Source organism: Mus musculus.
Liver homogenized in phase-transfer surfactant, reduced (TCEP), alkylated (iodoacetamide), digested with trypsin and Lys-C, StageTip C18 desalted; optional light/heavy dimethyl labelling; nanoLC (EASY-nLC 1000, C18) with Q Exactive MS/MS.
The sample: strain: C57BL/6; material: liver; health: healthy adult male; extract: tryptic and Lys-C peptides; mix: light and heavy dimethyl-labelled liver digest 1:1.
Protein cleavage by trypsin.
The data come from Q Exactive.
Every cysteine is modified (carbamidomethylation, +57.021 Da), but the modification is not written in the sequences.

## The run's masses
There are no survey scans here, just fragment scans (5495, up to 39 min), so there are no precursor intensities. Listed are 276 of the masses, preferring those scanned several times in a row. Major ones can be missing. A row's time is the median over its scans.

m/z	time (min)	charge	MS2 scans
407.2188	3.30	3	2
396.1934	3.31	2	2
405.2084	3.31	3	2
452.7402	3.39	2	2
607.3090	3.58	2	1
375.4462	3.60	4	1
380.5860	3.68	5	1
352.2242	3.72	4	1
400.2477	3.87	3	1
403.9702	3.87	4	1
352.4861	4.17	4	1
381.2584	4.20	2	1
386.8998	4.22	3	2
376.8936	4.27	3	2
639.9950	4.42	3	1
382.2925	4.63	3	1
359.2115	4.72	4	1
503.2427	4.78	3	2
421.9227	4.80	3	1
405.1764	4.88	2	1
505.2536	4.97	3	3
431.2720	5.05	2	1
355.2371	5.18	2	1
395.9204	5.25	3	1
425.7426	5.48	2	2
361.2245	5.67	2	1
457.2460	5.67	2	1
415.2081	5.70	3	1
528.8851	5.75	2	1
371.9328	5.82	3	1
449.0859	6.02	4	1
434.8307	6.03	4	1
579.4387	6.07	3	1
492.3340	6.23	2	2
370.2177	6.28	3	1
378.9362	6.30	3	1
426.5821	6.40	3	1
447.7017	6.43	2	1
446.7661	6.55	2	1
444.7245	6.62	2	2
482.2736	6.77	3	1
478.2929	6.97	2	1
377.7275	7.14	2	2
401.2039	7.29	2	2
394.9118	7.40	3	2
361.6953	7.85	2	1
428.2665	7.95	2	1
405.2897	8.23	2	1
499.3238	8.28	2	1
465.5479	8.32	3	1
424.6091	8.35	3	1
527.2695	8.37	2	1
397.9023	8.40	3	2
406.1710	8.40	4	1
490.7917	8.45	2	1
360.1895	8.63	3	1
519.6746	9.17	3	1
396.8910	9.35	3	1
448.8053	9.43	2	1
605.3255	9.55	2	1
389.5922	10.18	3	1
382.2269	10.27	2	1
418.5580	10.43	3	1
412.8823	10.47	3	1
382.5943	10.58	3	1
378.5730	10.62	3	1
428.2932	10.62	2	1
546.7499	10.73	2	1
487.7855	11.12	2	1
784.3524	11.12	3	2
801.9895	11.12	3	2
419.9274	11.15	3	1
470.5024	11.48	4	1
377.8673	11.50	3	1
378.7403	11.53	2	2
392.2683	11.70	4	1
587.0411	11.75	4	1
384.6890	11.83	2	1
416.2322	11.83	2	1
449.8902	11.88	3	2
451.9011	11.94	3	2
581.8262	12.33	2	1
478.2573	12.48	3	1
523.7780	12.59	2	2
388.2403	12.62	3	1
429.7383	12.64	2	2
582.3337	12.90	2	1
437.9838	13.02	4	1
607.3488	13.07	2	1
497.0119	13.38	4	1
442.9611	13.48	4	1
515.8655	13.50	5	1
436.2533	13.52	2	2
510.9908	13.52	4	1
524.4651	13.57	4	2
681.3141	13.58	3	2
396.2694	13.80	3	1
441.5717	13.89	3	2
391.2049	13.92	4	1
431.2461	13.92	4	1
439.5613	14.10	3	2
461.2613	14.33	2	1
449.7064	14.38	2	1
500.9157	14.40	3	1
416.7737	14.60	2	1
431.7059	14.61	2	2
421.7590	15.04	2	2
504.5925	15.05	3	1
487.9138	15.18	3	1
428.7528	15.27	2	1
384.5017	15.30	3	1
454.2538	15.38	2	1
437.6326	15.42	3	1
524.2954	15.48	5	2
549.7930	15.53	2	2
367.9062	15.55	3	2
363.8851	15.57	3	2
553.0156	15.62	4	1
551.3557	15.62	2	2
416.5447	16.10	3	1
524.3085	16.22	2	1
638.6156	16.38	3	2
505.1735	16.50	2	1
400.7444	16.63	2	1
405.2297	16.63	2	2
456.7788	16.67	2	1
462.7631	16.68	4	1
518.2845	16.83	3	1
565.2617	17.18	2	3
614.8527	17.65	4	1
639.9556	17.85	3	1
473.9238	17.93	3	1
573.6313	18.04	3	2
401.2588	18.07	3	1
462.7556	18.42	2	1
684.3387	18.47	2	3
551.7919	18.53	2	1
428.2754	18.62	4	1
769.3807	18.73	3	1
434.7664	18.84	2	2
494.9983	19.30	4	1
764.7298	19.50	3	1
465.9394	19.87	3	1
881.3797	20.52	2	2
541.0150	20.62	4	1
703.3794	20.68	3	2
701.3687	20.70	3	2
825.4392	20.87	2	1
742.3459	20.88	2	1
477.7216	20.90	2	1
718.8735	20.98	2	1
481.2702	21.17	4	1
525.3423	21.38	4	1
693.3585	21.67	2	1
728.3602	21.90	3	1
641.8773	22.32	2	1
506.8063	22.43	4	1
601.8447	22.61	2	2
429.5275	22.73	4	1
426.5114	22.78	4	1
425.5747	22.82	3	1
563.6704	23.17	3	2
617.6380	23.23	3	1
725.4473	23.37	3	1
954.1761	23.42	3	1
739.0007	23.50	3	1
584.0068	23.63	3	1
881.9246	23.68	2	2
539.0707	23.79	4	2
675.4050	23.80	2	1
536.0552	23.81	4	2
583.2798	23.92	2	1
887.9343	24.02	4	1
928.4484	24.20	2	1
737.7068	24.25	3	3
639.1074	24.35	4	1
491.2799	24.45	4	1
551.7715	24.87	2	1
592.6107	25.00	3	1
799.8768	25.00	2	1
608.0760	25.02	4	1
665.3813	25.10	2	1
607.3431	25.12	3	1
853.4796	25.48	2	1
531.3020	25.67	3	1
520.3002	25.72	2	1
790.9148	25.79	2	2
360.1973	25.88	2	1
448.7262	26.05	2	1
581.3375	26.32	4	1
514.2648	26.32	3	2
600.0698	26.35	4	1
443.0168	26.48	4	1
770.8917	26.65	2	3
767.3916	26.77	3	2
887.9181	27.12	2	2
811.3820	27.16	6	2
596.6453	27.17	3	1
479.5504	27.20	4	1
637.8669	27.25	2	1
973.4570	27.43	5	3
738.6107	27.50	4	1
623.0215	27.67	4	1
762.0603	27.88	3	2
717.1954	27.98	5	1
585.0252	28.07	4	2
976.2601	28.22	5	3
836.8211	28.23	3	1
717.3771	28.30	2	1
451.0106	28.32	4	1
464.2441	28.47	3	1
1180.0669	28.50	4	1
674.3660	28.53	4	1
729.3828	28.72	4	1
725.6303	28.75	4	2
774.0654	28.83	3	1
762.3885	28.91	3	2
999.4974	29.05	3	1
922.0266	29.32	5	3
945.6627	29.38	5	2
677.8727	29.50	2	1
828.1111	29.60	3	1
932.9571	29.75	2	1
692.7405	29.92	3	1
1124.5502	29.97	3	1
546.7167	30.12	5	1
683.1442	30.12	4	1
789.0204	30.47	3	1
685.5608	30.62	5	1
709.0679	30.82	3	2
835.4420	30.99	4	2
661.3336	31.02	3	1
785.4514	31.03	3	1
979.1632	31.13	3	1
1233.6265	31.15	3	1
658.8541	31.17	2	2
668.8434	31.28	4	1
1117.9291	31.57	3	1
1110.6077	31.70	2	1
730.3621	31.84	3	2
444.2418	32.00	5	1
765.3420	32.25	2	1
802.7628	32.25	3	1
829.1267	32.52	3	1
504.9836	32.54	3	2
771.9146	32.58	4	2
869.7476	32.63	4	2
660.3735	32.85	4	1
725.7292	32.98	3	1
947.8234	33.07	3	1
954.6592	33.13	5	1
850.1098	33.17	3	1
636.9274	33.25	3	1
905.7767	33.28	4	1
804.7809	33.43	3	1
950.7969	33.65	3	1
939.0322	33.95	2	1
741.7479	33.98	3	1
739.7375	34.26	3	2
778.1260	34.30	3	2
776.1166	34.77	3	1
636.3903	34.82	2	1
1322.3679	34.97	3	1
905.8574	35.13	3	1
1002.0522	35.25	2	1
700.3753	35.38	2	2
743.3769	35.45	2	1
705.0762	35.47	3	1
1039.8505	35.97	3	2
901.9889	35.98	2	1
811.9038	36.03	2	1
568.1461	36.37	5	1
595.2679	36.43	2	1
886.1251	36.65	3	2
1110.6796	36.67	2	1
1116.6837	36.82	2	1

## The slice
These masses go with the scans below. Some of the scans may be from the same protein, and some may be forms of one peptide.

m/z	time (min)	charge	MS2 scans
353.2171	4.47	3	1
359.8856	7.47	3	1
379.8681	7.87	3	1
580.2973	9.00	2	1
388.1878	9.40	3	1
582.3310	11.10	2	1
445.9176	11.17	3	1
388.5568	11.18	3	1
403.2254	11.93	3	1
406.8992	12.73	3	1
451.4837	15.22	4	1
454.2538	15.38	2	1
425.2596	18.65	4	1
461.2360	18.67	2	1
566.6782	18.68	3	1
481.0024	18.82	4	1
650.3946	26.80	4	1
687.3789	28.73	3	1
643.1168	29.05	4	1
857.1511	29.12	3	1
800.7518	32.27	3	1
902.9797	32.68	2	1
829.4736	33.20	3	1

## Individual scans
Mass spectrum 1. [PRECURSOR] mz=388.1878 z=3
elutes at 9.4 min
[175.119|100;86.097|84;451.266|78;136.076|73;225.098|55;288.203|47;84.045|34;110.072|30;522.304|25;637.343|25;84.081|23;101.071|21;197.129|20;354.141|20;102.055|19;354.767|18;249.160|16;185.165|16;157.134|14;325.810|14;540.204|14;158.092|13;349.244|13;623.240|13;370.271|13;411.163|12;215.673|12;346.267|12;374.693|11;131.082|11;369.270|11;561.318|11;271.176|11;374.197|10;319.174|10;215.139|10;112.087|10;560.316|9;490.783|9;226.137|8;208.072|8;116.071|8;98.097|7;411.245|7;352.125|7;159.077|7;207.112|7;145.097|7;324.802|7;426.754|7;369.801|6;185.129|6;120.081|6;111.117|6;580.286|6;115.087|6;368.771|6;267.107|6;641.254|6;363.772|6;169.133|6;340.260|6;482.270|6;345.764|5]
Peak identities: 175.12 -> y1 | 288.20 -> y2 | 451.27 -> y3 | 226.14 -> y3^2 | 522.30 -> y4 | 225.10 -> b2 | 354.14 -> b3 | 411.16 -> b4 | 540.20 -> b5 | 641.25 -> b6 | 158.09 -> y1-NH3 | 271.18 -> y2-NH3 | 623.24 -> b6-H2O | 267.11 -> internal HE | 84.05 -> Imm-E-H2O | 86.10 -> Imm-L/I | 102.06 -> Imm-E | 110.07 -> Imm-H | 112.09 -> Imm-R-NH3 | 136.08 -> Imm-Y
Best candidate: SHEGETAYIR
Confidence: near certain, 99%

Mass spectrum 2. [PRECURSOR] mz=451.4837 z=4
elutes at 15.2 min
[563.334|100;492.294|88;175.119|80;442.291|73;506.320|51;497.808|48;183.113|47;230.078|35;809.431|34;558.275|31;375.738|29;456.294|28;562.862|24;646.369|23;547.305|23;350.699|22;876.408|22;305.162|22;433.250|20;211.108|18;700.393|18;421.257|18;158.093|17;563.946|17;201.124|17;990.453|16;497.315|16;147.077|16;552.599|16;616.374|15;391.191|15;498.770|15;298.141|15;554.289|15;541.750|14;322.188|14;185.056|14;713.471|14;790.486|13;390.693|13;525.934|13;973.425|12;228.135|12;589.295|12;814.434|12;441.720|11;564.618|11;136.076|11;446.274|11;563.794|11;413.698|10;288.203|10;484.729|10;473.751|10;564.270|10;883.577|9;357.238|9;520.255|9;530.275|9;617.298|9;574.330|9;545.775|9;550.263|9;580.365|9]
Peak identities: 175.12 -> y1 | 322.19 -> y2 | 421.26 -> y3 | 492.29 -> y4 | 563.33 -> y5 | 700.39 -> y6 | 350.70 -> y6^2 | 814.43 -> y7 | 525.93 -> y13^3 | 563.95 -> y14^3 | 228.14 -> b2 | 158.09 -> y1-NH3 | 305.16 -> y2-NH3 | 211.11 -> b2-NH3 | 530.28 -> internal NMQK[Dimethyl]
Best candidate: LNMQK[Dimethyl]SMQNHAAVFR
Confidence: likely, 80%

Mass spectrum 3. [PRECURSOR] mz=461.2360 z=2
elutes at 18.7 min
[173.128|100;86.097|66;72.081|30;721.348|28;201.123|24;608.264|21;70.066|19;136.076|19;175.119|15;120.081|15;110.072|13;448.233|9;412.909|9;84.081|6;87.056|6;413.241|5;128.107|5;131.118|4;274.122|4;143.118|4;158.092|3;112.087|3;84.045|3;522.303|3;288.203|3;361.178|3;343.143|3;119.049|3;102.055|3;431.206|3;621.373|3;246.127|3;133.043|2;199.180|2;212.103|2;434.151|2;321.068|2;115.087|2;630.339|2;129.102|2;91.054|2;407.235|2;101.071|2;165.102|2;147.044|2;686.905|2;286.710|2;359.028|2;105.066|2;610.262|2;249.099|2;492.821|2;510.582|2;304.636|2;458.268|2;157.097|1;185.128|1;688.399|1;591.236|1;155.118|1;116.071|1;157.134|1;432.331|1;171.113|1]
Peak identities: 175.12 -> y1 | 288.20 -> y2 | 448.23 -> y3 | 608.26 -> y4 | 304.64 -> y4^2 | 721.35 -> y5 | 361.18 -> y5^2 | 201.12 -> b2 | 158.09 -> y1-NH3 | 431.21 -> y3-NH3 | 591.24 -> y4-NH3 | 173.13 -> a2 | 246.13 -> internal LC-CO | 274.12 -> internal LC | 321.07 -> internal CC | 434.15 -> internal LCC | 86.10 -> Imm-L/I | 112.09 -> Imm-R-NH3 | 133.04 -> Imm-C(cam)
Best candidate: SILCCLR
Confidence: very likely, 90%

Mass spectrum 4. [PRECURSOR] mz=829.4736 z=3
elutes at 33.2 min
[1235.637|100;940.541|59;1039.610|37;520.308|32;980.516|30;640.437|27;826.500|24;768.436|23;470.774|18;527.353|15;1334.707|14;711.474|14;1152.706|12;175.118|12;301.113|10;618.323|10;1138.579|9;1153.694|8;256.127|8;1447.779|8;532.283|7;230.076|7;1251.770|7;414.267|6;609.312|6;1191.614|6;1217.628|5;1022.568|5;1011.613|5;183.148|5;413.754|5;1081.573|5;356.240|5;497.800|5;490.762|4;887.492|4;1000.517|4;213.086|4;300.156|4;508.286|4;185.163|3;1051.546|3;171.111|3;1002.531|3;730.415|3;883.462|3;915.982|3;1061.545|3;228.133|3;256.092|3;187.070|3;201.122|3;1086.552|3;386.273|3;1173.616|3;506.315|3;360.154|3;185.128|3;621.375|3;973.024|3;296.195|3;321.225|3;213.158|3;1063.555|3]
Peak identities: 175.12 -> y1 | 508.29 -> y4 | 621.38 -> y5 | 768.44 -> y6 | 883.46 -> y7 | 980.52 -> y8 | 490.76 -> y8^2 | 1081.57 -> y9 | 1138.58 -> y10 | 1235.64 -> y11 | 618.32 -> y11^2 | 1334.71 -> y12 | 1447.78 -> y13 | 414.27 -> b4 | 527.35 -> b5 | 640.44 -> b6 | 711.47 -> b7 | 356.24 -> b7^2 | 826.50 -> b8 | 413.75 -> b8^2 | 940.54 -> b9 | 470.77 -> b9^2 | 1039.61 -> b10 | 520.31 -> b10^2 | 1251.77 -> b12 | 1063.56 -> y9-H2O | 532.28 -> y9-H2O^2 | 1217.63 -> y11-H2O | 609.31 -> y11-H2O^2 | 386.27 -> a4 | 1011.61 -> a10 | 185.13 -> internal LA | 185.16 -> internal VL-CO | 187.07 -> internal AD | 201.12 -> internal TV | 213.09 -> internal PD | 213.16 -> internal VL | 230.08 -> internal DN | 256.13 -> internal PGT | 300.16 -> internal LAD | 301.11 -> internal ADN | 360.15 -> internal PDF
Best candidate: K[Dimethyl]GTVLLADNVIVPGTPDFLAYVR
Confidence: toss-up, 60%
Could also be: [Dimethyl]-KGTVLLADNVIVPGTPDFLAYVR (long shot, 25%)
Too few site-determining ions to place the modification firmly.

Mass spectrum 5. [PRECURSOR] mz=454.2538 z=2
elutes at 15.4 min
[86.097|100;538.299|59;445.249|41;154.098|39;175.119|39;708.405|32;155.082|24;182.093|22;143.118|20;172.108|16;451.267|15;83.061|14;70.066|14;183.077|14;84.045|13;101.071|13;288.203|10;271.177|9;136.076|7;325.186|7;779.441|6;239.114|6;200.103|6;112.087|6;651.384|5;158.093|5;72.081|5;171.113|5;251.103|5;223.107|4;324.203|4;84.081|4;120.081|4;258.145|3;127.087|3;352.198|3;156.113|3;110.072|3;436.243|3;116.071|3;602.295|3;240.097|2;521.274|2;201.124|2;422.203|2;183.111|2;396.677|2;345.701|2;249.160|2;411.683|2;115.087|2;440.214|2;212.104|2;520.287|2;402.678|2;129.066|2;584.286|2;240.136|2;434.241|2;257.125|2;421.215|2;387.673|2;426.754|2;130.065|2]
Peak identities: 175.12 -> y1 | 288.20 -> y2 | 451.27 -> y3 | 538.30 -> y4 | 651.38 -> y5 | 708.41 -> y6 | 779.44 -> y7 | 200.10 -> b2 | 257.13 -> b3 | 158.09 -> y1-NH3 | 271.18 -> y2-NH3 | 434.24 -> y3-NH3 | 520.29 -> y4-H2O | 521.27 -> y4-NH3 | 345.70 -> y6-H2O^2 | 182.09 -> b2-H2O | 183.08 -> b2-NH3 | 239.11 -> b3-H2O | 240.10 -> b3-NH3 | 352.20 -> b4-H2O | 440.21 -> b5-NH3 | 602.30 -> b6-H2O | 101.07 -> a1 | 172.11 -> a2 | 445.25 -> parent-H2O^2 | 129.07 -> internal AG | 143.12 -> internal GL-CO | 171.11 -> internal GL | 183.11 -> internal LS-H2O | 201.12 -> internal LS | 223.11 -> internal SY-CO | 240.14 -> internal GLS-H2O | 251.10 -> internal SY | 258.15 -> internal GLS | 84.05 -> Imm-Q-NH3 | 86.10 -> Imm-L/I | 112.09 -> Imm-R-NH3 | 136.08 -> Imm-Y
Best candidate: QAGLSYIR
Confidence: near certain, 99%

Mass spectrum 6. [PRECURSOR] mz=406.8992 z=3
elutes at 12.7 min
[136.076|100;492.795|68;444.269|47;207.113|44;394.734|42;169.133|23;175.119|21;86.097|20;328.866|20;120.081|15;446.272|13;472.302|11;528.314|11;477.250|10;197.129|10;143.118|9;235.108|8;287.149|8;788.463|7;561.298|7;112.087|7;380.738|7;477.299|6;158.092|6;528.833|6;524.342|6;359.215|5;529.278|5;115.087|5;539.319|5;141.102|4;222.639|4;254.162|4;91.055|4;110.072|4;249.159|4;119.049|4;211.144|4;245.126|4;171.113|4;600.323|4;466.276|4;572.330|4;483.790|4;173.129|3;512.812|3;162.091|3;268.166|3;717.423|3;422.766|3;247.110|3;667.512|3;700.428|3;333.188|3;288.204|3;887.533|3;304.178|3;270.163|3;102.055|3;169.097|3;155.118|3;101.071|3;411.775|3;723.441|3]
Peak identities: 175.12 -> y1 | 333.19 -> y3 | 446.27 -> y4 | 561.30 -> y5 | 717.42 -> y6 | 359.22 -> y6^2 | 788.46 -> y7 | 394.73 -> y7^2 | 887.53 -> y8 | 444.27 -> y8^2 | 492.80 -> y9^2 | 328.87 -> y9^3 | 528.31 -> y10^2 | 235.11 -> b2 | 158.09 -> y1-NH3 | 245.13 -> y2-NH3 | 483.79 -> y9-H2O^2 | 207.11 -> a2 | 141.10 -> internal AP-CO | 143.12 -> internal VA-CO | 169.10 -> internal AP | 169.13 -> internal PV-CO | 171.11 -> internal VA | 197.13 -> internal PV | 268.17 -> internal APV | 539.32 -> internal PVAK[Dimethyl]D | 86.10 -> Imm-L/I | 112.09 -> Imm-R-NH3 | 136.08 -> Imm-Y
Best candidate: YAPVAK[Dimethyl]DLASR
Confidence: very likely, 90%

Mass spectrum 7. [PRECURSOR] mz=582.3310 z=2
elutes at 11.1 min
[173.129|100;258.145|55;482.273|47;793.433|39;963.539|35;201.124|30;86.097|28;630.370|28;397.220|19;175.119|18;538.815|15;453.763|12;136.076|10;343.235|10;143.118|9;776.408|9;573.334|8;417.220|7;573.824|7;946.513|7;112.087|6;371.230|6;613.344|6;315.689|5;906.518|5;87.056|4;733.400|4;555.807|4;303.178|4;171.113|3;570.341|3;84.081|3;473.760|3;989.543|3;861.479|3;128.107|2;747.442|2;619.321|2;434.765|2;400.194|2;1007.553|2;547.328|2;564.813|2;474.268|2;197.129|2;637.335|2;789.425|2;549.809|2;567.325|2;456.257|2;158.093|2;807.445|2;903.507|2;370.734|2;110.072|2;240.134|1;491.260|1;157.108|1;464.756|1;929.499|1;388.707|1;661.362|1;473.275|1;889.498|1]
Peak identities: 175.12 -> y1 | 303.18 -> y2 | 417.22 -> y3 | 630.37 -> y5 | 315.69 -> y5^2 | 793.43 -> y6 | 397.22 -> y6^2 | 906.52 -> y7 | 453.76 -> y7^2 | 963.54 -> y8 | 482.27 -> y8^2 | 538.82 -> y9^2 | 201.12 -> b2 | 258.15 -> b3 | 371.23 -> b4 | 747.44 -> b7 | 861.48 -> b8 | 989.54 -> b9 | 157.11 -> y1-H2O | 158.09 -> y1-NH3 | 400.19 -> y3-NH3 | 613.34 -> y5-NH3 | 776.41 -> y6-NH3 | 388.71 -> y6-NH3^2 | 889.50 -> y7-NH3 | 946.51 -> y8-NH3 | 473.76 -> y8-NH3^2 | 240.13 -> b3-H2O | 173.13 -> a2 | 343.24 -> a4 | 573.82 -> parent-NH3^2 | 143.12 -> internal LG-CO | 171.11 -> internal LG | 456.26 -> internal GK[Dimethyl]NQ | 491.26 -> internal YGK[Dimethyl]N | 86.10 -> Imm-L/I | 87.06 -> Imm-N | 112.09 -> Imm-R-NH3 | 136.08 -> Imm-Y
Best candidate: SLGLYGK[Dimethyl]NQR
Confidence: very likely, 90%

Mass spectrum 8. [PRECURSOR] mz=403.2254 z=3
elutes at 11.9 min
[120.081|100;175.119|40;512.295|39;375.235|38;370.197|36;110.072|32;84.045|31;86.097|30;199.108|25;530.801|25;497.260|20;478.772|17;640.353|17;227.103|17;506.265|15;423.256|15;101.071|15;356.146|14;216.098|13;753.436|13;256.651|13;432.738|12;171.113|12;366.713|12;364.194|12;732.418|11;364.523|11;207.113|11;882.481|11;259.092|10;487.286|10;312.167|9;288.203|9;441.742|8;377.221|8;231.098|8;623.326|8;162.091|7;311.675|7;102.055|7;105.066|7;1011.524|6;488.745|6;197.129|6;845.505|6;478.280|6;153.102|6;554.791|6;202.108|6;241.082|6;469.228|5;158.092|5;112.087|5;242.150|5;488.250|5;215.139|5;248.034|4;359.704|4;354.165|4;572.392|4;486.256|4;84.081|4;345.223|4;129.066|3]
Peak identities: 175.12 -> y1 | 345.22 -> y3 | 572.39 -> y5 | 732.42 -> y6 | 366.71 -> y6^2 | 845.51 -> y7 | 423.26 -> y7^2 | 487.29 -> y8^2 | 530.80 -> y9^2 | 158.09 -> y1-NH3 | 478.77 -> y8-NH3^2 | 207.11 -> a2 | 84.05 -> Imm-Q-NH3 | 86.10 -> Imm-L/I | 101.07 -> Imm-Q | 112.09 -> Imm-R-NH3 | 120.08 -> Imm-F
Best candidate: FSQICAK[Dimethyl]AVR
Confidence: very likely, 90%

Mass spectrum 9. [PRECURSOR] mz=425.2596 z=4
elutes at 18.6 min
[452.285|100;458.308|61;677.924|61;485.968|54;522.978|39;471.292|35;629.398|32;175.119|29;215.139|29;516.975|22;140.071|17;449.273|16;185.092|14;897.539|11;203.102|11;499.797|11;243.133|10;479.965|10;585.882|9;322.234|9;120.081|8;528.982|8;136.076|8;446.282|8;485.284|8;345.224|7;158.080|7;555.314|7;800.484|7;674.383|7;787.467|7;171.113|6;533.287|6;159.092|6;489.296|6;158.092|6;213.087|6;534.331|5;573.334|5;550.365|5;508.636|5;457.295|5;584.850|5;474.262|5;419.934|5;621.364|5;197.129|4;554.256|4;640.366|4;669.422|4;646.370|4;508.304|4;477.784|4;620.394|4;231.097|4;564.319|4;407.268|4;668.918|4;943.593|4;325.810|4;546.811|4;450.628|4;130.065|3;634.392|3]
Peak identities: 175.12 -> y1 | 345.22 -> y3 | 458.31 -> y4 | 573.33 -> y5 | 674.38 -> y6 | 787.47 -> y7 | 943.59 -> y8 | 550.37 -> y9^2 | 585.88 -> y10^2 | 629.40 -> y11^2 | 419.93 -> y11^3 | 677.92 -> y12^2 | 452.29 -> y12^3 | 485.97 -> y13^3 | 528.98 -> y14^3 | 243.13 -> b2 | 508.64 -> b14^3 | 158.09 -> y1-NH3 | 620.39 -> y11-H2O^2 | 668.92 -> y12-H2O^2 | 215.14 -> a2 | 171.11 -> internal IG | 185.09 -> internal PS | 203.10 -> internal ET-CO | 213.09 -> internal ET-H2O | 231.10 -> internal ET | 669.42 -> y12-H2O^2 13C
Best candidate: LETPSAK[Dimethyl]K[Dimethyl]LTDIGIR
Confidence: very likely, 90%

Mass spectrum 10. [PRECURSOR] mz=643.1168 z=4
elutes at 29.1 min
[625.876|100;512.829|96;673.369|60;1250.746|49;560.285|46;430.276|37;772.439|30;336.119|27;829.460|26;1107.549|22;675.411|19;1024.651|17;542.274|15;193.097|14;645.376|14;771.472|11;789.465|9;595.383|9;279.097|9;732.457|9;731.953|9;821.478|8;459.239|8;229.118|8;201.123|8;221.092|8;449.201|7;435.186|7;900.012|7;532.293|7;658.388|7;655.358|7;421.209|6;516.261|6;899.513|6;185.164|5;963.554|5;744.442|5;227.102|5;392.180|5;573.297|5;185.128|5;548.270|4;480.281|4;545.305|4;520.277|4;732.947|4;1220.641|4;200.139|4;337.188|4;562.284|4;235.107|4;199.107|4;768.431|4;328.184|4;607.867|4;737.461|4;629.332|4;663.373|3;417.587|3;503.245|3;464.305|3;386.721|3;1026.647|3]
Peak identities: 430.28 -> y4 | 545.31 -> y5 | 658.39 -> y6 | 771.47 -> y7 | 464.31 -> y8^2 | 1024.65 -> y9 | 512.83 -> y9^2 | 1250.75 -> y11 | 625.88 -> y11^2 | 417.59 -> y11^3 | 675.41 -> y12^2 | 731.95 -> y13^2 | 789.47 -> y14^2 | 899.51 -> y16^2 | 459.24 -> b4 | 560.29 -> b5 | 673.37 -> b6 | 337.19 -> b6^2 | 772.44 -> b7 | 386.72 -> b7^2 | 829.46 -> b8 | 1107.55 -> b10 | 1220.64 -> b11 | 542.27 -> b5-H2O | 655.36 -> b6-H2O | 328.18 -> b6-H2O^2 | 532.29 -> a5 | 645.38 -> a6 | 744.44 -> a7 | 185.13 -> internal AL | 193.10 -> internal GY-CO | 199.11 -> internal PE-CO | 201.12 -> internal DL-CO | 221.09 -> internal GY | 227.10 -> internal PE | 229.12 -> internal DL | 279.10 -> internal YD | 336.12 -> internal GYD | 392.18 -> internal YDL | 435.19 -> internal VGYD | 449.20 -> internal GYDL | 480.28 -> internal PEPK[Dimethyl] | 595.38 -> internal PK[Dimethyl]IID | 732.46 -> y13^2 13C | 900.01 -> y16^2 13C
Best candidate: K[Dimethyl]GMNTLVGYDLVPEPK[Dimethyl]IIDAALR
Confidence: very likely, 85%

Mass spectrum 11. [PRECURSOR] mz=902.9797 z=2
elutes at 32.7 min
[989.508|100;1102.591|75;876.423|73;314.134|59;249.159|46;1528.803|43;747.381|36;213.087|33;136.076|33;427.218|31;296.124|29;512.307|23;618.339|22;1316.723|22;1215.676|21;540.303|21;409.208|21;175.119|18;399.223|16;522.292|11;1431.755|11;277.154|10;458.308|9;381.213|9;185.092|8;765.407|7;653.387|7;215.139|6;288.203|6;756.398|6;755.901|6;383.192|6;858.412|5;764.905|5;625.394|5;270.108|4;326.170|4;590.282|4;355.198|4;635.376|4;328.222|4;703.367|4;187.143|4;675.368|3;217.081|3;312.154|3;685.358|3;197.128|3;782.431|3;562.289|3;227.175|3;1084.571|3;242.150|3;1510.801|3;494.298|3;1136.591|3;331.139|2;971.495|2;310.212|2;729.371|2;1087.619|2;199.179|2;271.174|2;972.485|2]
Peak identities: 175.12 -> y1 | 288.20 -> y2 | 458.31 -> y4 | 618.34 -> y5 | 747.38 -> y6 | 876.42 -> y7 | 989.51 -> y8 | 1102.59 -> y9 | 1215.68 -> y10 | 1316.72 -> y11 | 1431.76 -> y12 | 1528.80 -> y13 | 764.91 -> y13^2 | 277.15 -> b2 | 590.28 -> b5 | 703.37 -> b6 | 271.17 -> y2-NH3 | 729.37 -> y6-H2O | 858.41 -> y7-H2O | 971.50 -> y8-H2O | 972.49 -> y8-NH3 | 1084.57 -> y9-H2O | 1510.80 -> y13-H2O | 755.90 -> y13-H2O^2 | 756.40 -> y13-NH3^2 | 685.36 -> b6-H2O | 249.16 -> a2 | 562.29 -> a5 | 675.37 -> a6 | 185.09 -> internal PD-CO | 187.14 -> internal TL-CO | 197.13 -> internal TL-H2O | 199.18 -> internal LL-CO | 213.09 -> internal PD | 215.14 -> internal TL | 217.08 -> internal DT | 227.18 -> internal LL | 296.12 -> internal PDT-H2O | 310.21 -> internal TLL-H2O | 314.13 -> internal PDT | 326.17 -> internal LPD | 328.22 -> internal TLL | 427.22 -> internal LPDT | 540.30 -> internal PDTLL | 653.39 -> internal PDTLLL | 136.08 -> Imm-Y | 765.41 -> y13^2 13C
Best candidate: YLPDTLLLEECGLLR
Confidence: near certain, 99%

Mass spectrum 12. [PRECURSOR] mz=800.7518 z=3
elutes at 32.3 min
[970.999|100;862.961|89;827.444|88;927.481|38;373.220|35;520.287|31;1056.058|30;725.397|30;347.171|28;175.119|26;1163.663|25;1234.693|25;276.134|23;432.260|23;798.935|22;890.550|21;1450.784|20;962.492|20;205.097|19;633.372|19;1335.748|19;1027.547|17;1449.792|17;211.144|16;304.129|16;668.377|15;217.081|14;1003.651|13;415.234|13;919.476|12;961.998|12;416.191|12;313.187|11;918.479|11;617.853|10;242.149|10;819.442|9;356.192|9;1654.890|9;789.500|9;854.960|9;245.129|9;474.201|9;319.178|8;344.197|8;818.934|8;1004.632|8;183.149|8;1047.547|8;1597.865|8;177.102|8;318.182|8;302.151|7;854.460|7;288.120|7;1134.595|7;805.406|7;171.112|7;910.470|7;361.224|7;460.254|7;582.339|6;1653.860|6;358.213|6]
Peak identities: 175.12 -> y1 | 373.22 -> y3 | 520.29 -> y4 | 633.37 -> y5 | 789.50 -> y6 | 890.55 -> y7 | 1163.66 -> y9 | 582.34 -> y9^2 | 1234.69 -> y10 | 617.85 -> y10^2 | 1335.75 -> y11 | 668.38 -> y11^2 | 1449.79 -> y12 | 725.40 -> y12^2 | 798.94 -> y13^2 | 827.44 -> y14^2 | 862.96 -> y15^2 | 927.48 -> y16^2 | 971.00 -> y17^2 | 1027.55 -> y18^2 | 1056.06 -> y19^2 | 347.17 -> b4 | 460.25 -> b5 | 356.19 -> y3-NH3 | 818.93 -> y14-NH3^2 | 918.48 -> y16-H2O^2 | 962.00 -> y17-H2O^2 | 962.49 -> y17-NH3^2 | 1047.55 -> y19-NH3^2 | 319.18 -> a4 | 432.26 -> a5 | 171.11 -> internal GL | 177.10 -> internal FG-CO | 205.10 -> internal FG | 217.08 -> internal SE | 245.13 -> internal FP | 276.13 -> internal AFG | 288.12 -> internal SEA | 318.18 -> internal FGL | 358.21 -> internal LFP | 819.44 -> y14-NH3^2 13C | 1450.78 -> y12 13C
Best candidate: AAFGLSEAGFNTACLTK[Dimethyl]LFPTR
Confidence: very likely, 90%

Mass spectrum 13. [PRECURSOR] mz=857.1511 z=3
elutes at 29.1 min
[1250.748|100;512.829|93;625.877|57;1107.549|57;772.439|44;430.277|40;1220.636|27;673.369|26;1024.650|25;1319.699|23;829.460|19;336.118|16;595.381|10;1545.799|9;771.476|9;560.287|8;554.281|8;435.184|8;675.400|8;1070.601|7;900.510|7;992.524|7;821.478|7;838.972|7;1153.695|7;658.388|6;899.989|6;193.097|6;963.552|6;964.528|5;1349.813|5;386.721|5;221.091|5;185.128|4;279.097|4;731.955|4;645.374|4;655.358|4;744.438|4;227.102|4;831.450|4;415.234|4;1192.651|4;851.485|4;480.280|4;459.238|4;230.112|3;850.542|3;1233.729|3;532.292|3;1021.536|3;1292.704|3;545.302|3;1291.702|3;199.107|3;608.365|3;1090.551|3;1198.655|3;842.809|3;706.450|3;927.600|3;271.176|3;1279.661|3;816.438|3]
The same neutral mass as scan 10, in a different charge state and at about the same time. Recurring here: scan 10's y5, y6, y7, y9, y9^2, y11, y11^2 and y13^2.
Peak identities: 430.28 -> y4 | 545.30 -> y5 | 658.39 -> y6 | 771.48 -> y7 | 927.60 -> y8 | 1024.65 -> y9 | 512.83 -> y9^2 | 1153.70 -> y10 | 1250.75 -> y11 | 625.88 -> y11^2 | 1349.81 -> y12 | 731.96 -> y13^2 | 459.24 -> b4 | 560.29 -> b5 | 673.37 -> b6 | 772.44 -> b7 | 386.72 -> b7^2 | 829.46 -> b8 | 415.23 -> b8^2 | 992.52 -> b9 | 1107.55 -> b10 | 554.28 -> b10^2 | 1220.64 -> b11 | 1319.70 -> b12 | 1545.80 -> b14 | 899.99 -> b16^2 | 271.18 -> y2-NH3 | 1233.73 -> y11-NH3 | 1198.66 -> y22-NH3^2 | 655.36 -> b6-H2O | 532.29 -> a5 | 645.37 -> a6 | 744.44 -> a7 | 964.53 -> a9 | 1291.70 -> a12 | 851.49 -> parent-NH3^3 | 185.13 -> internal AL | 193.10 -> internal GY-CO | 199.11 -> internal PE-CO | 221.09 -> internal GY | 227.10 -> internal PE | 279.10 -> internal YD | 336.12 -> internal GYD | 435.18 -> internal VGYD | 480.28 -> internal PEPK[Dimethyl] | 595.38 -> internal PK[Dimethyl]IID | 706.45 -> internal PEPK[Dimethyl]II | 1292.70 -> a12 13C
Best candidate: K[Dimethyl]GMNTLVGYDLVPEPK[Dimethyl]IIDAALR
Confidence: likely, 70%
Could also be: [Dimethyl]-KGMNTLVGYDLVPEPK[Dimethyl]IIDAALR (long shot, 15%)
Too few site-determining ions to place the modification firmly.

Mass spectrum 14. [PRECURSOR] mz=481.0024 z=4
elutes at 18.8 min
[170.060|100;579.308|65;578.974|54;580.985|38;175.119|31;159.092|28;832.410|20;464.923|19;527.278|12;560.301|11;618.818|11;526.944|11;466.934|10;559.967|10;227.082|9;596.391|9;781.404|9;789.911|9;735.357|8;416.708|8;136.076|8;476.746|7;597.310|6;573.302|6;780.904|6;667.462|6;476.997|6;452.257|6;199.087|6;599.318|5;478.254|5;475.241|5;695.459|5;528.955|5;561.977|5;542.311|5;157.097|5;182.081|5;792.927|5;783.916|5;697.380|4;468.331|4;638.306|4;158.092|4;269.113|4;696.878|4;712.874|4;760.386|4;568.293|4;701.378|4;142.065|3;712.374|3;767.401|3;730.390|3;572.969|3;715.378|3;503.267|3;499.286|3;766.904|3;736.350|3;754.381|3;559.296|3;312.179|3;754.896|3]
Peak identities: 175.12 -> y1 | 312.18 -> y2 | 475.24 -> y3 | 638.31 -> y4 | 735.36 -> y5 | 832.41 -> y6 | 416.71 -> y6^2 | 568.29 -> y8^2 | 618.82 -> y9^2 | 696.88 -> y10^2 | 464.92 -> y10^3 | 503.27 -> y11^3 | 789.91 -> y12^2 | 526.94 -> y12^3 | 559.97 -> y13^3 | 578.97 -> y14^3 | 158.09 -> y1-NH3 | 780.90 -> y12-H2O^2 | 781.40 -> y12-NH3^2 | 476.75 -> parent-NH3^4 | 157.10 -> internal GV | 136.08 -> Imm-Y | 159.09 -> Imm-W | 477.00 -> parent-NH3^4 13C | 527.28 -> y12^3 13C | 560.30 -> y13^3 13C | 579.31 -> y14^3 13C | 697.38 -> y10^2 13C
Best candidate: WGVADK[Dimethyl]TFRPPYYHR
Confidence: very likely, 90%

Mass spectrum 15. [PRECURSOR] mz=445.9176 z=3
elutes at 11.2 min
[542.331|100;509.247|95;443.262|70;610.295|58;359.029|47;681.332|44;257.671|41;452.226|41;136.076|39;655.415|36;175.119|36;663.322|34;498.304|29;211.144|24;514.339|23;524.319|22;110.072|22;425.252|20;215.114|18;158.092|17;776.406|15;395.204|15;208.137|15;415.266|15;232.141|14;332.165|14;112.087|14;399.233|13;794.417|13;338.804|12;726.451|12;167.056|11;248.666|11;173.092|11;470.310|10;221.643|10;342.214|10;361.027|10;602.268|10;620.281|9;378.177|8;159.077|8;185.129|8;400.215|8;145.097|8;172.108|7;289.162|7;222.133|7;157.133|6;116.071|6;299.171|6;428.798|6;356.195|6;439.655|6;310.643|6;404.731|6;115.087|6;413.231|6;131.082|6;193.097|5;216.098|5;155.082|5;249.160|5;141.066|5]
Peak identities: 175.12 -> y1 | 232.14 -> y2 | 395.20 -> y3 | 452.23 -> y4 | 509.25 -> y5 | 610.30 -> y6 | 681.33 -> y7 | 794.42 -> y8 | 342.21 -> b3 | 443.26 -> b4 | 222.13 -> b4^2 | 542.33 -> b5 | 655.42 -> b6 | 726.45 -> b7 | 158.09 -> y1-NH3 | 215.11 -> y2-NH3 | 378.18 -> y3-NH3 | 663.32 -> y7-H2O | 332.17 -> y7-H2O^2 | 776.41 -> y8-H2O | 211.14 -> b2-NH3 | 425.25 -> b4-H2O | 524.32 -> b5-H2O | 415.27 -> a4 | 514.34 -> a5 | 131.08 -> internal TG-CO | 141.07 -> internal TG-H2O | 145.10 -> internal AT-CO | 155.08 -> internal AT-H2O | 157.13 -> internal IA-CO | 159.08 -> internal TG | 173.09 -> internal AT | 185.13 -> internal IA | 216.10 -> internal NT | 112.09 -> Imm-R-NH3 | 136.08 -> Imm-Y
Best candidate: AK[Dimethyl]NTVIATGGYGR
Confidence: very likely, 85%

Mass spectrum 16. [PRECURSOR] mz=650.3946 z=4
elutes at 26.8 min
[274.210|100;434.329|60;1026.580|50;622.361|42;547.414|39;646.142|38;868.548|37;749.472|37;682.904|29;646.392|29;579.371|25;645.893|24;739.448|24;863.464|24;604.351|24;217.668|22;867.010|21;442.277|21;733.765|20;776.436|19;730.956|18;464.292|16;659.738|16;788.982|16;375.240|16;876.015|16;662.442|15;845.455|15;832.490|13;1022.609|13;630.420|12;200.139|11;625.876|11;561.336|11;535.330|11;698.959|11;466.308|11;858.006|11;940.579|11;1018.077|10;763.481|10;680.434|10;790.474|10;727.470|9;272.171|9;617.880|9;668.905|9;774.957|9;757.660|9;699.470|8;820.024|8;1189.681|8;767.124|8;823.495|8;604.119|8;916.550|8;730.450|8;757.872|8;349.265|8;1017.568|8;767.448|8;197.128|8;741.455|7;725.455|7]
Peak identities: -
Best candidate: not identified

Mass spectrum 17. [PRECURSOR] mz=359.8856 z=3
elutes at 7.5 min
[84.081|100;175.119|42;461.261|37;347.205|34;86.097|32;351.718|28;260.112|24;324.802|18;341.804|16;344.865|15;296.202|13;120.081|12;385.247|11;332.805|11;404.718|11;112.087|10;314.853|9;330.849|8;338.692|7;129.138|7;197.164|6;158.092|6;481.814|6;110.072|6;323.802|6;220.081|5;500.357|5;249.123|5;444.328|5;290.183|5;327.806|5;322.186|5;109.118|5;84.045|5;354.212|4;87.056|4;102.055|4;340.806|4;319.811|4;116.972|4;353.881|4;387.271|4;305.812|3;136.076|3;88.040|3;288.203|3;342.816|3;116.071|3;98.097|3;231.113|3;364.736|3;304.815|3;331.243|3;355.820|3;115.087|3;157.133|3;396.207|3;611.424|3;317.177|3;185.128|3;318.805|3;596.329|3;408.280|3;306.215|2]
Peak identities: 175.12 -> y1 | 322.19 -> y2 | 290.18 -> y4^2 | 347.21 -> y5^2 | 404.72 -> y6^2 | 461.26 -> y7^2 | 385.25 -> b3 | 158.09 -> y1-NH3 | 338.69 -> y5-NH3^2 | 396.21 -> y6-NH3^2 | 129.14 -> a1 | 353.88 -> parent-H2O^3 | 354.21 -> parent-NH3^3 | 86.10 -> Imm-L/I | 87.06 -> Imm-N | 88.04 -> Imm-D | 112.09 -> Imm-R-NH3 | 120.08 -> Imm-F
Best candidate: K[Dimethyl]LDNTK[Dimethyl]FR
Confidence: very likely, 85%

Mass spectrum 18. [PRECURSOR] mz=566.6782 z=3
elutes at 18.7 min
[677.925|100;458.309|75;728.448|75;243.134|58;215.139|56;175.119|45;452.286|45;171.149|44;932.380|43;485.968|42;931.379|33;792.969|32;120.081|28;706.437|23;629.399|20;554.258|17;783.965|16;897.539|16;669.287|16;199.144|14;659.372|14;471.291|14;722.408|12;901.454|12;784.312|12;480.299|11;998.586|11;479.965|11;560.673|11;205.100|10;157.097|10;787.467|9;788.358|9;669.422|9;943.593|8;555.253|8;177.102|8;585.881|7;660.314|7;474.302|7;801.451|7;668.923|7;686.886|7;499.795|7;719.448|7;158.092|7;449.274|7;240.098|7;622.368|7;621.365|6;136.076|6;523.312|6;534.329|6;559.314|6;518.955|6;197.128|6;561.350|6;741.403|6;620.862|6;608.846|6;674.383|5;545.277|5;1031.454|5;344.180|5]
The same neutral mass as scan 9, at another charge and at about the same time. Shared peaks include scan 9's y6, y7, y8, y10^2, y11^2, y12^2, y12^3 and y13^3.
Peak identities: 175.12 -> y1 | 458.31 -> y4 | 674.38 -> y6 | 787.47 -> y7 | 943.59 -> y8 | 585.88 -> y10^2 | 629.40 -> y11^2 | 677.93 -> y12^2 | 452.29 -> y12^3 | 728.45 -> y13^2 | 485.97 -> y13^3 | 792.97 -> y14^2 | 243.13 -> b2 | 344.18 -> b3 | 620.86 -> b11^2 | 158.09 -> y1-NH3 | 668.92 -> y12-H2O^2 | 719.45 -> y13-H2O^2 | 783.97 -> y14-H2O^2 | 215.14 -> a2 | 560.67 -> parent-H2O^3 | 621.37 -> b11^2 13C | 669.42 -> y12-H2O^2 13C
Best candidate: LETPSAK[Dimethyl]K[Dimethyl]LTDIGIR
Confidence: very likely, 90%

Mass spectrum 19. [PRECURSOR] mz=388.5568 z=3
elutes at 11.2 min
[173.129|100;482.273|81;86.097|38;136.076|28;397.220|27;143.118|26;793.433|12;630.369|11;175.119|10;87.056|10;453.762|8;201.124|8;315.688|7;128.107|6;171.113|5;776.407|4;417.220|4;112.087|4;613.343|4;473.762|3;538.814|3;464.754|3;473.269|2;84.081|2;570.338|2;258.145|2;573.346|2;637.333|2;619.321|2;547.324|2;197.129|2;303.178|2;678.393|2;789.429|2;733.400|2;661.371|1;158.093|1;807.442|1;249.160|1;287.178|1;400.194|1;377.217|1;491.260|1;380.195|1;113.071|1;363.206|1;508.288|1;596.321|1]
The same neutral mass as scan 7, at another charge and at about the same time. Recurring here: scan 7's y3, y5, y5^2, y6, y6^2, y7^2, y8^2 and y9^2.
Peak identities: 175.12 -> y1 | 303.18 -> y2 | 417.22 -> y3 | 573.35 -> y4 | 287.18 -> y4^2 | 630.37 -> y5 | 315.69 -> y5^2 | 793.43 -> y6 | 397.22 -> y6^2 | 453.76 -> y7^2 | 482.27 -> y8^2 | 538.81 -> y9^2 | 201.12 -> b2 | 258.15 -> b3 | 158.09 -> y1-NH3 | 400.19 -> y3-NH3 | 613.34 -> y5-NH3 | 776.41 -> y6-NH3 | 473.76 -> y8-NH3^2 | 173.13 -> a2 | 143.12 -> internal LG-CO | 171.11 -> internal LG | 377.22 -> internal YGK[Dimethyl] | 491.26 -> internal YGK[Dimethyl]N | 86.10 -> Imm-L/I | 87.06 -> Imm-N | 112.09 -> Imm-R-NH3 | 136.08 -> Imm-Y
Best candidate: SLGLYGK[Dimethyl]NQR
Confidence: very likely, 90%

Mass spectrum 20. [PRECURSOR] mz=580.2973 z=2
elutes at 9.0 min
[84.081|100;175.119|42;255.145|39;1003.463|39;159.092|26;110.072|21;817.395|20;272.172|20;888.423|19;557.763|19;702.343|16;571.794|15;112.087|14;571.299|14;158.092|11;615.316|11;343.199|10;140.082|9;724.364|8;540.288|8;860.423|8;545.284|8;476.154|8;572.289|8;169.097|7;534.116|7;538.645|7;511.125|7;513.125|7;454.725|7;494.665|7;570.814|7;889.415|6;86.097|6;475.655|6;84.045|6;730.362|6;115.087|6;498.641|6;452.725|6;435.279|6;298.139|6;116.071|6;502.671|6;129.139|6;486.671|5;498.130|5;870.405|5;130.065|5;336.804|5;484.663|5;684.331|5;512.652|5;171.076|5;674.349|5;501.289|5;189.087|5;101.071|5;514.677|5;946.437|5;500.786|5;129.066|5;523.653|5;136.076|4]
Peak identities: 175.12 -> y1 | 272.17 -> y2 | 545.28 -> y4 | 730.36 -> y6 | 817.40 -> y7 | 946.44 -> y8 | 1003.46 -> y9 | 343.20 -> b3 | 615.32 -> b6 | 702.34 -> b7 | 888.42 -> b8 | 158.09 -> y1-NH3 | 255.15 -> y2-NH3 | 684.33 -> b7-H2O | 870.41 -> b8-H2O | 129.14 -> a1 | 674.35 -> a7 | 860.42 -> a8 | 571.30 -> parent-H2O^2 | 84.05 -> Imm-E-H2O | 84.08 -> Imm-K-NH3 | 101.07 -> Imm-Q | 112.09 -> Imm-R-NH3 | 159.09 -> Imm-W
Best candidate: [Dimethyl]-KGESGQSWPR
Confidence: likely, 75%
Could also be: K[Dimethyl]GESGQSWPR (long shot, 10%)
Too few site-determining ions to place the modification firmly.

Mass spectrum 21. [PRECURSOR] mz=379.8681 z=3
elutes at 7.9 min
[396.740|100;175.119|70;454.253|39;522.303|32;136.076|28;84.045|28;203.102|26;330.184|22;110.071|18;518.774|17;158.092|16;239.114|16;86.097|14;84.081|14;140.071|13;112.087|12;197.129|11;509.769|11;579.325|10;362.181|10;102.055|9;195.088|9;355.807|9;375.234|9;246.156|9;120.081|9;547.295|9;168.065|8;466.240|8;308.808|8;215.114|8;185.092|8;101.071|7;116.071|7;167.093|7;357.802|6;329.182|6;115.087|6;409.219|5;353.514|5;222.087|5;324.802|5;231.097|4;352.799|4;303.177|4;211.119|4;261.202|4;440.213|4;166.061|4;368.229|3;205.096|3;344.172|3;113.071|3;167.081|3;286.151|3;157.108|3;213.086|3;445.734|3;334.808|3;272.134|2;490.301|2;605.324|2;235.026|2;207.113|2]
Peak identities: 175.12 -> y1 | 303.18 -> y2 | 466.24 -> y3 | 579.33 -> y4 | 368.23 -> y5^2 | 396.74 -> y6^2 | 454.25 -> y7^2 | 518.77 -> y8^2 | 231.10 -> b2 | 157.11 -> y1-H2O | 158.09 -> y1-NH3 | 286.15 -> y2-NH3 | 509.77 -> y8-H2O^2 | 213.09 -> b2-H2O | 203.10 -> a2 | 329.18 -> internal DGK[Dimethyl] | 490.30 -> internal GK[Dimethyl]IY | 84.05 -> Imm-E-H2O | 86.10 -> Imm-L/I | 101.07 -> Imm-Q | 102.06 -> Imm-E | 112.09 -> Imm-R-NH3 | 136.08 -> Imm-Y
Best candidate: TEDGK[Dimethyl]IYQR
Confidence: very likely, 90%

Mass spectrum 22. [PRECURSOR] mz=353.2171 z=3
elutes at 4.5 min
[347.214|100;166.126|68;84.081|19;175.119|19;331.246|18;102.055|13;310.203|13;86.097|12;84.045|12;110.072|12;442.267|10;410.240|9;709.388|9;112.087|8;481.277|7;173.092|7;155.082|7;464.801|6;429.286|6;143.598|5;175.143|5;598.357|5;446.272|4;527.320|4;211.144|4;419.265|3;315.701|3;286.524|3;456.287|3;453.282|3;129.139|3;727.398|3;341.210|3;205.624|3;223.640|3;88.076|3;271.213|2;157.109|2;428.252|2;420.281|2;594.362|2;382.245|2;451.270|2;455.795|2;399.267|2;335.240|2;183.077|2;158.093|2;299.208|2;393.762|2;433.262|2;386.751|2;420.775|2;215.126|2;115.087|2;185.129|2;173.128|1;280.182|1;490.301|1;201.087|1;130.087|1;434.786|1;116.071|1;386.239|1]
Peak identities: 175.12 -> y1 | 331.25 -> y2 | 166.13 -> y2^2 | 446.27 -> y3 | 223.64 -> y3^2 | 280.18 -> y4^2 | 315.70 -> y5^2 | 393.76 -> y6^2 | 429.29 -> y7^2 | 286.52 -> y7^3 | 464.80 -> y8^2 | 310.20 -> y8^3 | 201.09 -> b2 | 428.25 -> b4 | 727.40 -> b7 | 442.27 -> b8^2 | 157.11 -> y1-H2O | 158.09 -> y1-NH3 | 215.13 -> y3-NH3^2 | 420.28 -> y7-H2O^2 | 455.80 -> y8-H2O^2 | 456.29 -> y8-NH3^2 | 183.08 -> b2-H2O | 410.24 -> b4-H2O | 205.62 -> b4-H2O^2 | 481.28 -> b5-H2O | 594.36 -> b6-H2O | 709.39 -> b7-H2O | 433.26 -> b8-H2O^2 | 102.06 -> a1 | 173.09 -> a2 | 347.21 -> parent-H2O^3 | 185.13 -> internal AL | 299.21 -> internal AAK[Dimethyl] | 84.05 -> Imm-E-H2O | 86.10 -> Imm-L/I | 112.09 -> Imm-R-NH3
Best candidate: EAAK[Dimethyl]ALDK[Dimethyl]R
Confidence: very likely, 90%

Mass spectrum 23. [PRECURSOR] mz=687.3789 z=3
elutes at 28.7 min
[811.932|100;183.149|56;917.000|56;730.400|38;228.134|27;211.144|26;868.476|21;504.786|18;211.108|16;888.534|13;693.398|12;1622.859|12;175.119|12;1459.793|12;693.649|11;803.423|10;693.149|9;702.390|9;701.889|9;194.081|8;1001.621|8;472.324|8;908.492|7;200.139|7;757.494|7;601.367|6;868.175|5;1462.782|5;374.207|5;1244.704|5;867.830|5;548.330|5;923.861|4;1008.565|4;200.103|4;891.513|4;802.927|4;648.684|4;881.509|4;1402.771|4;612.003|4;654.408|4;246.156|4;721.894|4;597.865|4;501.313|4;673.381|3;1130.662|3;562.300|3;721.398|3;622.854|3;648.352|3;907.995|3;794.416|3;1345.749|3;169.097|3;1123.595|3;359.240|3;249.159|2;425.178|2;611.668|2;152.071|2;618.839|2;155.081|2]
Peak identities: 175.12 -> y1 | 246.16 -> y2 | 359.24 -> y3 | 472.32 -> y4 | 601.37 -> y5 | 757.49 -> y6 | 888.53 -> y7 | 1001.62 -> y8 | 501.31 -> y8^2 | 1130.66 -> y9 | 1244.70 -> y10 | 622.85 -> y10^2 | 1345.75 -> y11 | 673.38 -> y11^2 | 1402.77 -> y12 | 701.89 -> y12^2 | 1459.79 -> y13 | 730.40 -> y13^2 | 1622.86 -> y14 | 811.93 -> y14^2 | 868.48 -> y15^2 | 917.00 -> y16^2 | 611.67 -> y16^3 | 228.13 -> b2 | 908.00 -> b16^2 | 721.40 -> y13-H2O^2 | 721.89 -> y13-NH3^2 | 802.93 -> y14-H2O^2 | 803.42 -> y14-NH3^2 | 908.49 -> y16-NH3^2 | 211.11 -> b2-NH3 | 200.14 -> a2 | 183.15 -> internal PI-CO | 211.14 -> internal PI | 374.21 -> internal PIY | 612.00 -> y16^3 13C | 702.39 -> y12^2 13C
Best candidate: VQPIYGGTNEIMK[Dimethyl]ELIAR
Confidence: very likely, 90%

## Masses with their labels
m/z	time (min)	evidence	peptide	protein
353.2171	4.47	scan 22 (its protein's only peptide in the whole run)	EAAK[Dimethyl]ALDK[Dimethyl]R	Rps12 (rests on one peptide)
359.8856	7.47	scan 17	K[Dimethyl]LDNTK[Dimethyl]FR	Srsf1
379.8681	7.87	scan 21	TEDGK[Dimethyl]IYQR	Sdha
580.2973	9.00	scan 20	[Dimethyl]-KGESGQSWPR (site uncertain)	Ptges3
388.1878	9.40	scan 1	SHEGETAYIR	Srsf1
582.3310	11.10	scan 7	SLGLYGK[Dimethyl]NQR	Gstp1 (or a close relative)
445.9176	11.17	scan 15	AK[Dimethyl]NTVIATGGYGR	Sdha
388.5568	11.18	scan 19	SLGLYGK[Dimethyl]NQR	Gstp1 (or a close relative)
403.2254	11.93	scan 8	FSQICAK[Dimethyl]AVR	Atp5f1e
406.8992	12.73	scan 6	YAPVAK[Dimethyl]DLASR	Sdha
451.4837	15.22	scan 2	LNMQK[Dimethyl]SMQNHAAVFR (uncertain)	Sdha, if the peptide is right
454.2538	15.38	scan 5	QAGLSYIR	Atp5f1e
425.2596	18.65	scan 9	LETPSAK[Dimethyl]K[Dimethyl]LTDIGIR	a variant or close relative of Acadl
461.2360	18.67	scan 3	SILCCLR	Ptges3
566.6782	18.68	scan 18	LETPSAK[Dimethyl]K[Dimethyl]LTDIGIR	a variant or close relative of Acadl
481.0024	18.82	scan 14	WGVADK[Dimethyl]TFRPPYYHR	Hgd
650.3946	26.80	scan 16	unknown	-
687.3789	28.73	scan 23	VQPIYGGTNEIMK[Dimethyl]ELIAR	Acadl
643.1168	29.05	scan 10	K[Dimethyl]GMNTLVGYDLVPEPK[Dimethyl]IIDAALR	Cox5a
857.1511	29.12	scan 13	K[Dimethyl]GMNTLVGYDLVPEPK[Dimethyl]IIDAALR (site uncertain)	Cox5a
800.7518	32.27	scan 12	AAFGLSEAGFNTACLTK[Dimethyl]LFPTR	Sdha
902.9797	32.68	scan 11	YLPDTLLLEECGLLR	Comt
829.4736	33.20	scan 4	K[Dimethyl]GTVLLADNVIVPGTPDFLAYVR (site uncertain)	Comt

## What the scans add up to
- Scans 1 and 17: 2 peptides of Serine/arginine-rich splicing factor 1 (Srsf1, Q6PDM2). These scans cover residues 174-191 of its 248 residues.
- Scans 3 and 20: 2 peptides of Prostaglandin E synthase 3 (Ptges3, Q9R0Q7). These scans cover residues 72-88 of its 160 residues.
- Scans 4 and 11: 2 peptides of Catechol O-methyltransferase (Comt, O88587). These scans cover residues 190-227 of its 265 residues.
- Scans 5 and 8: 2 peptides of ATP synthase F(1) complex subunit epsilon, mitochondrial (Atp5f1e, P56382). These scans cover residues 7-24 of its 52 residues.
- Scans 6, 12, 15 and 21: 4 peptides of Succinate dehydrogenase [ubiquinone] flavoprotein subunit, mitochondrial (Sdha, Q8K2B3). These scans cover residues 76-97, 163-171, 249-261 and 330-340 of its 664 residues. Scan 2 may belong here too.
- Scans 9, 18 and 23: 2 peptides of Long-chain specific acyl-CoA dehydrogenase, mitochondrial (Acadl, P51174) or of its close relatives.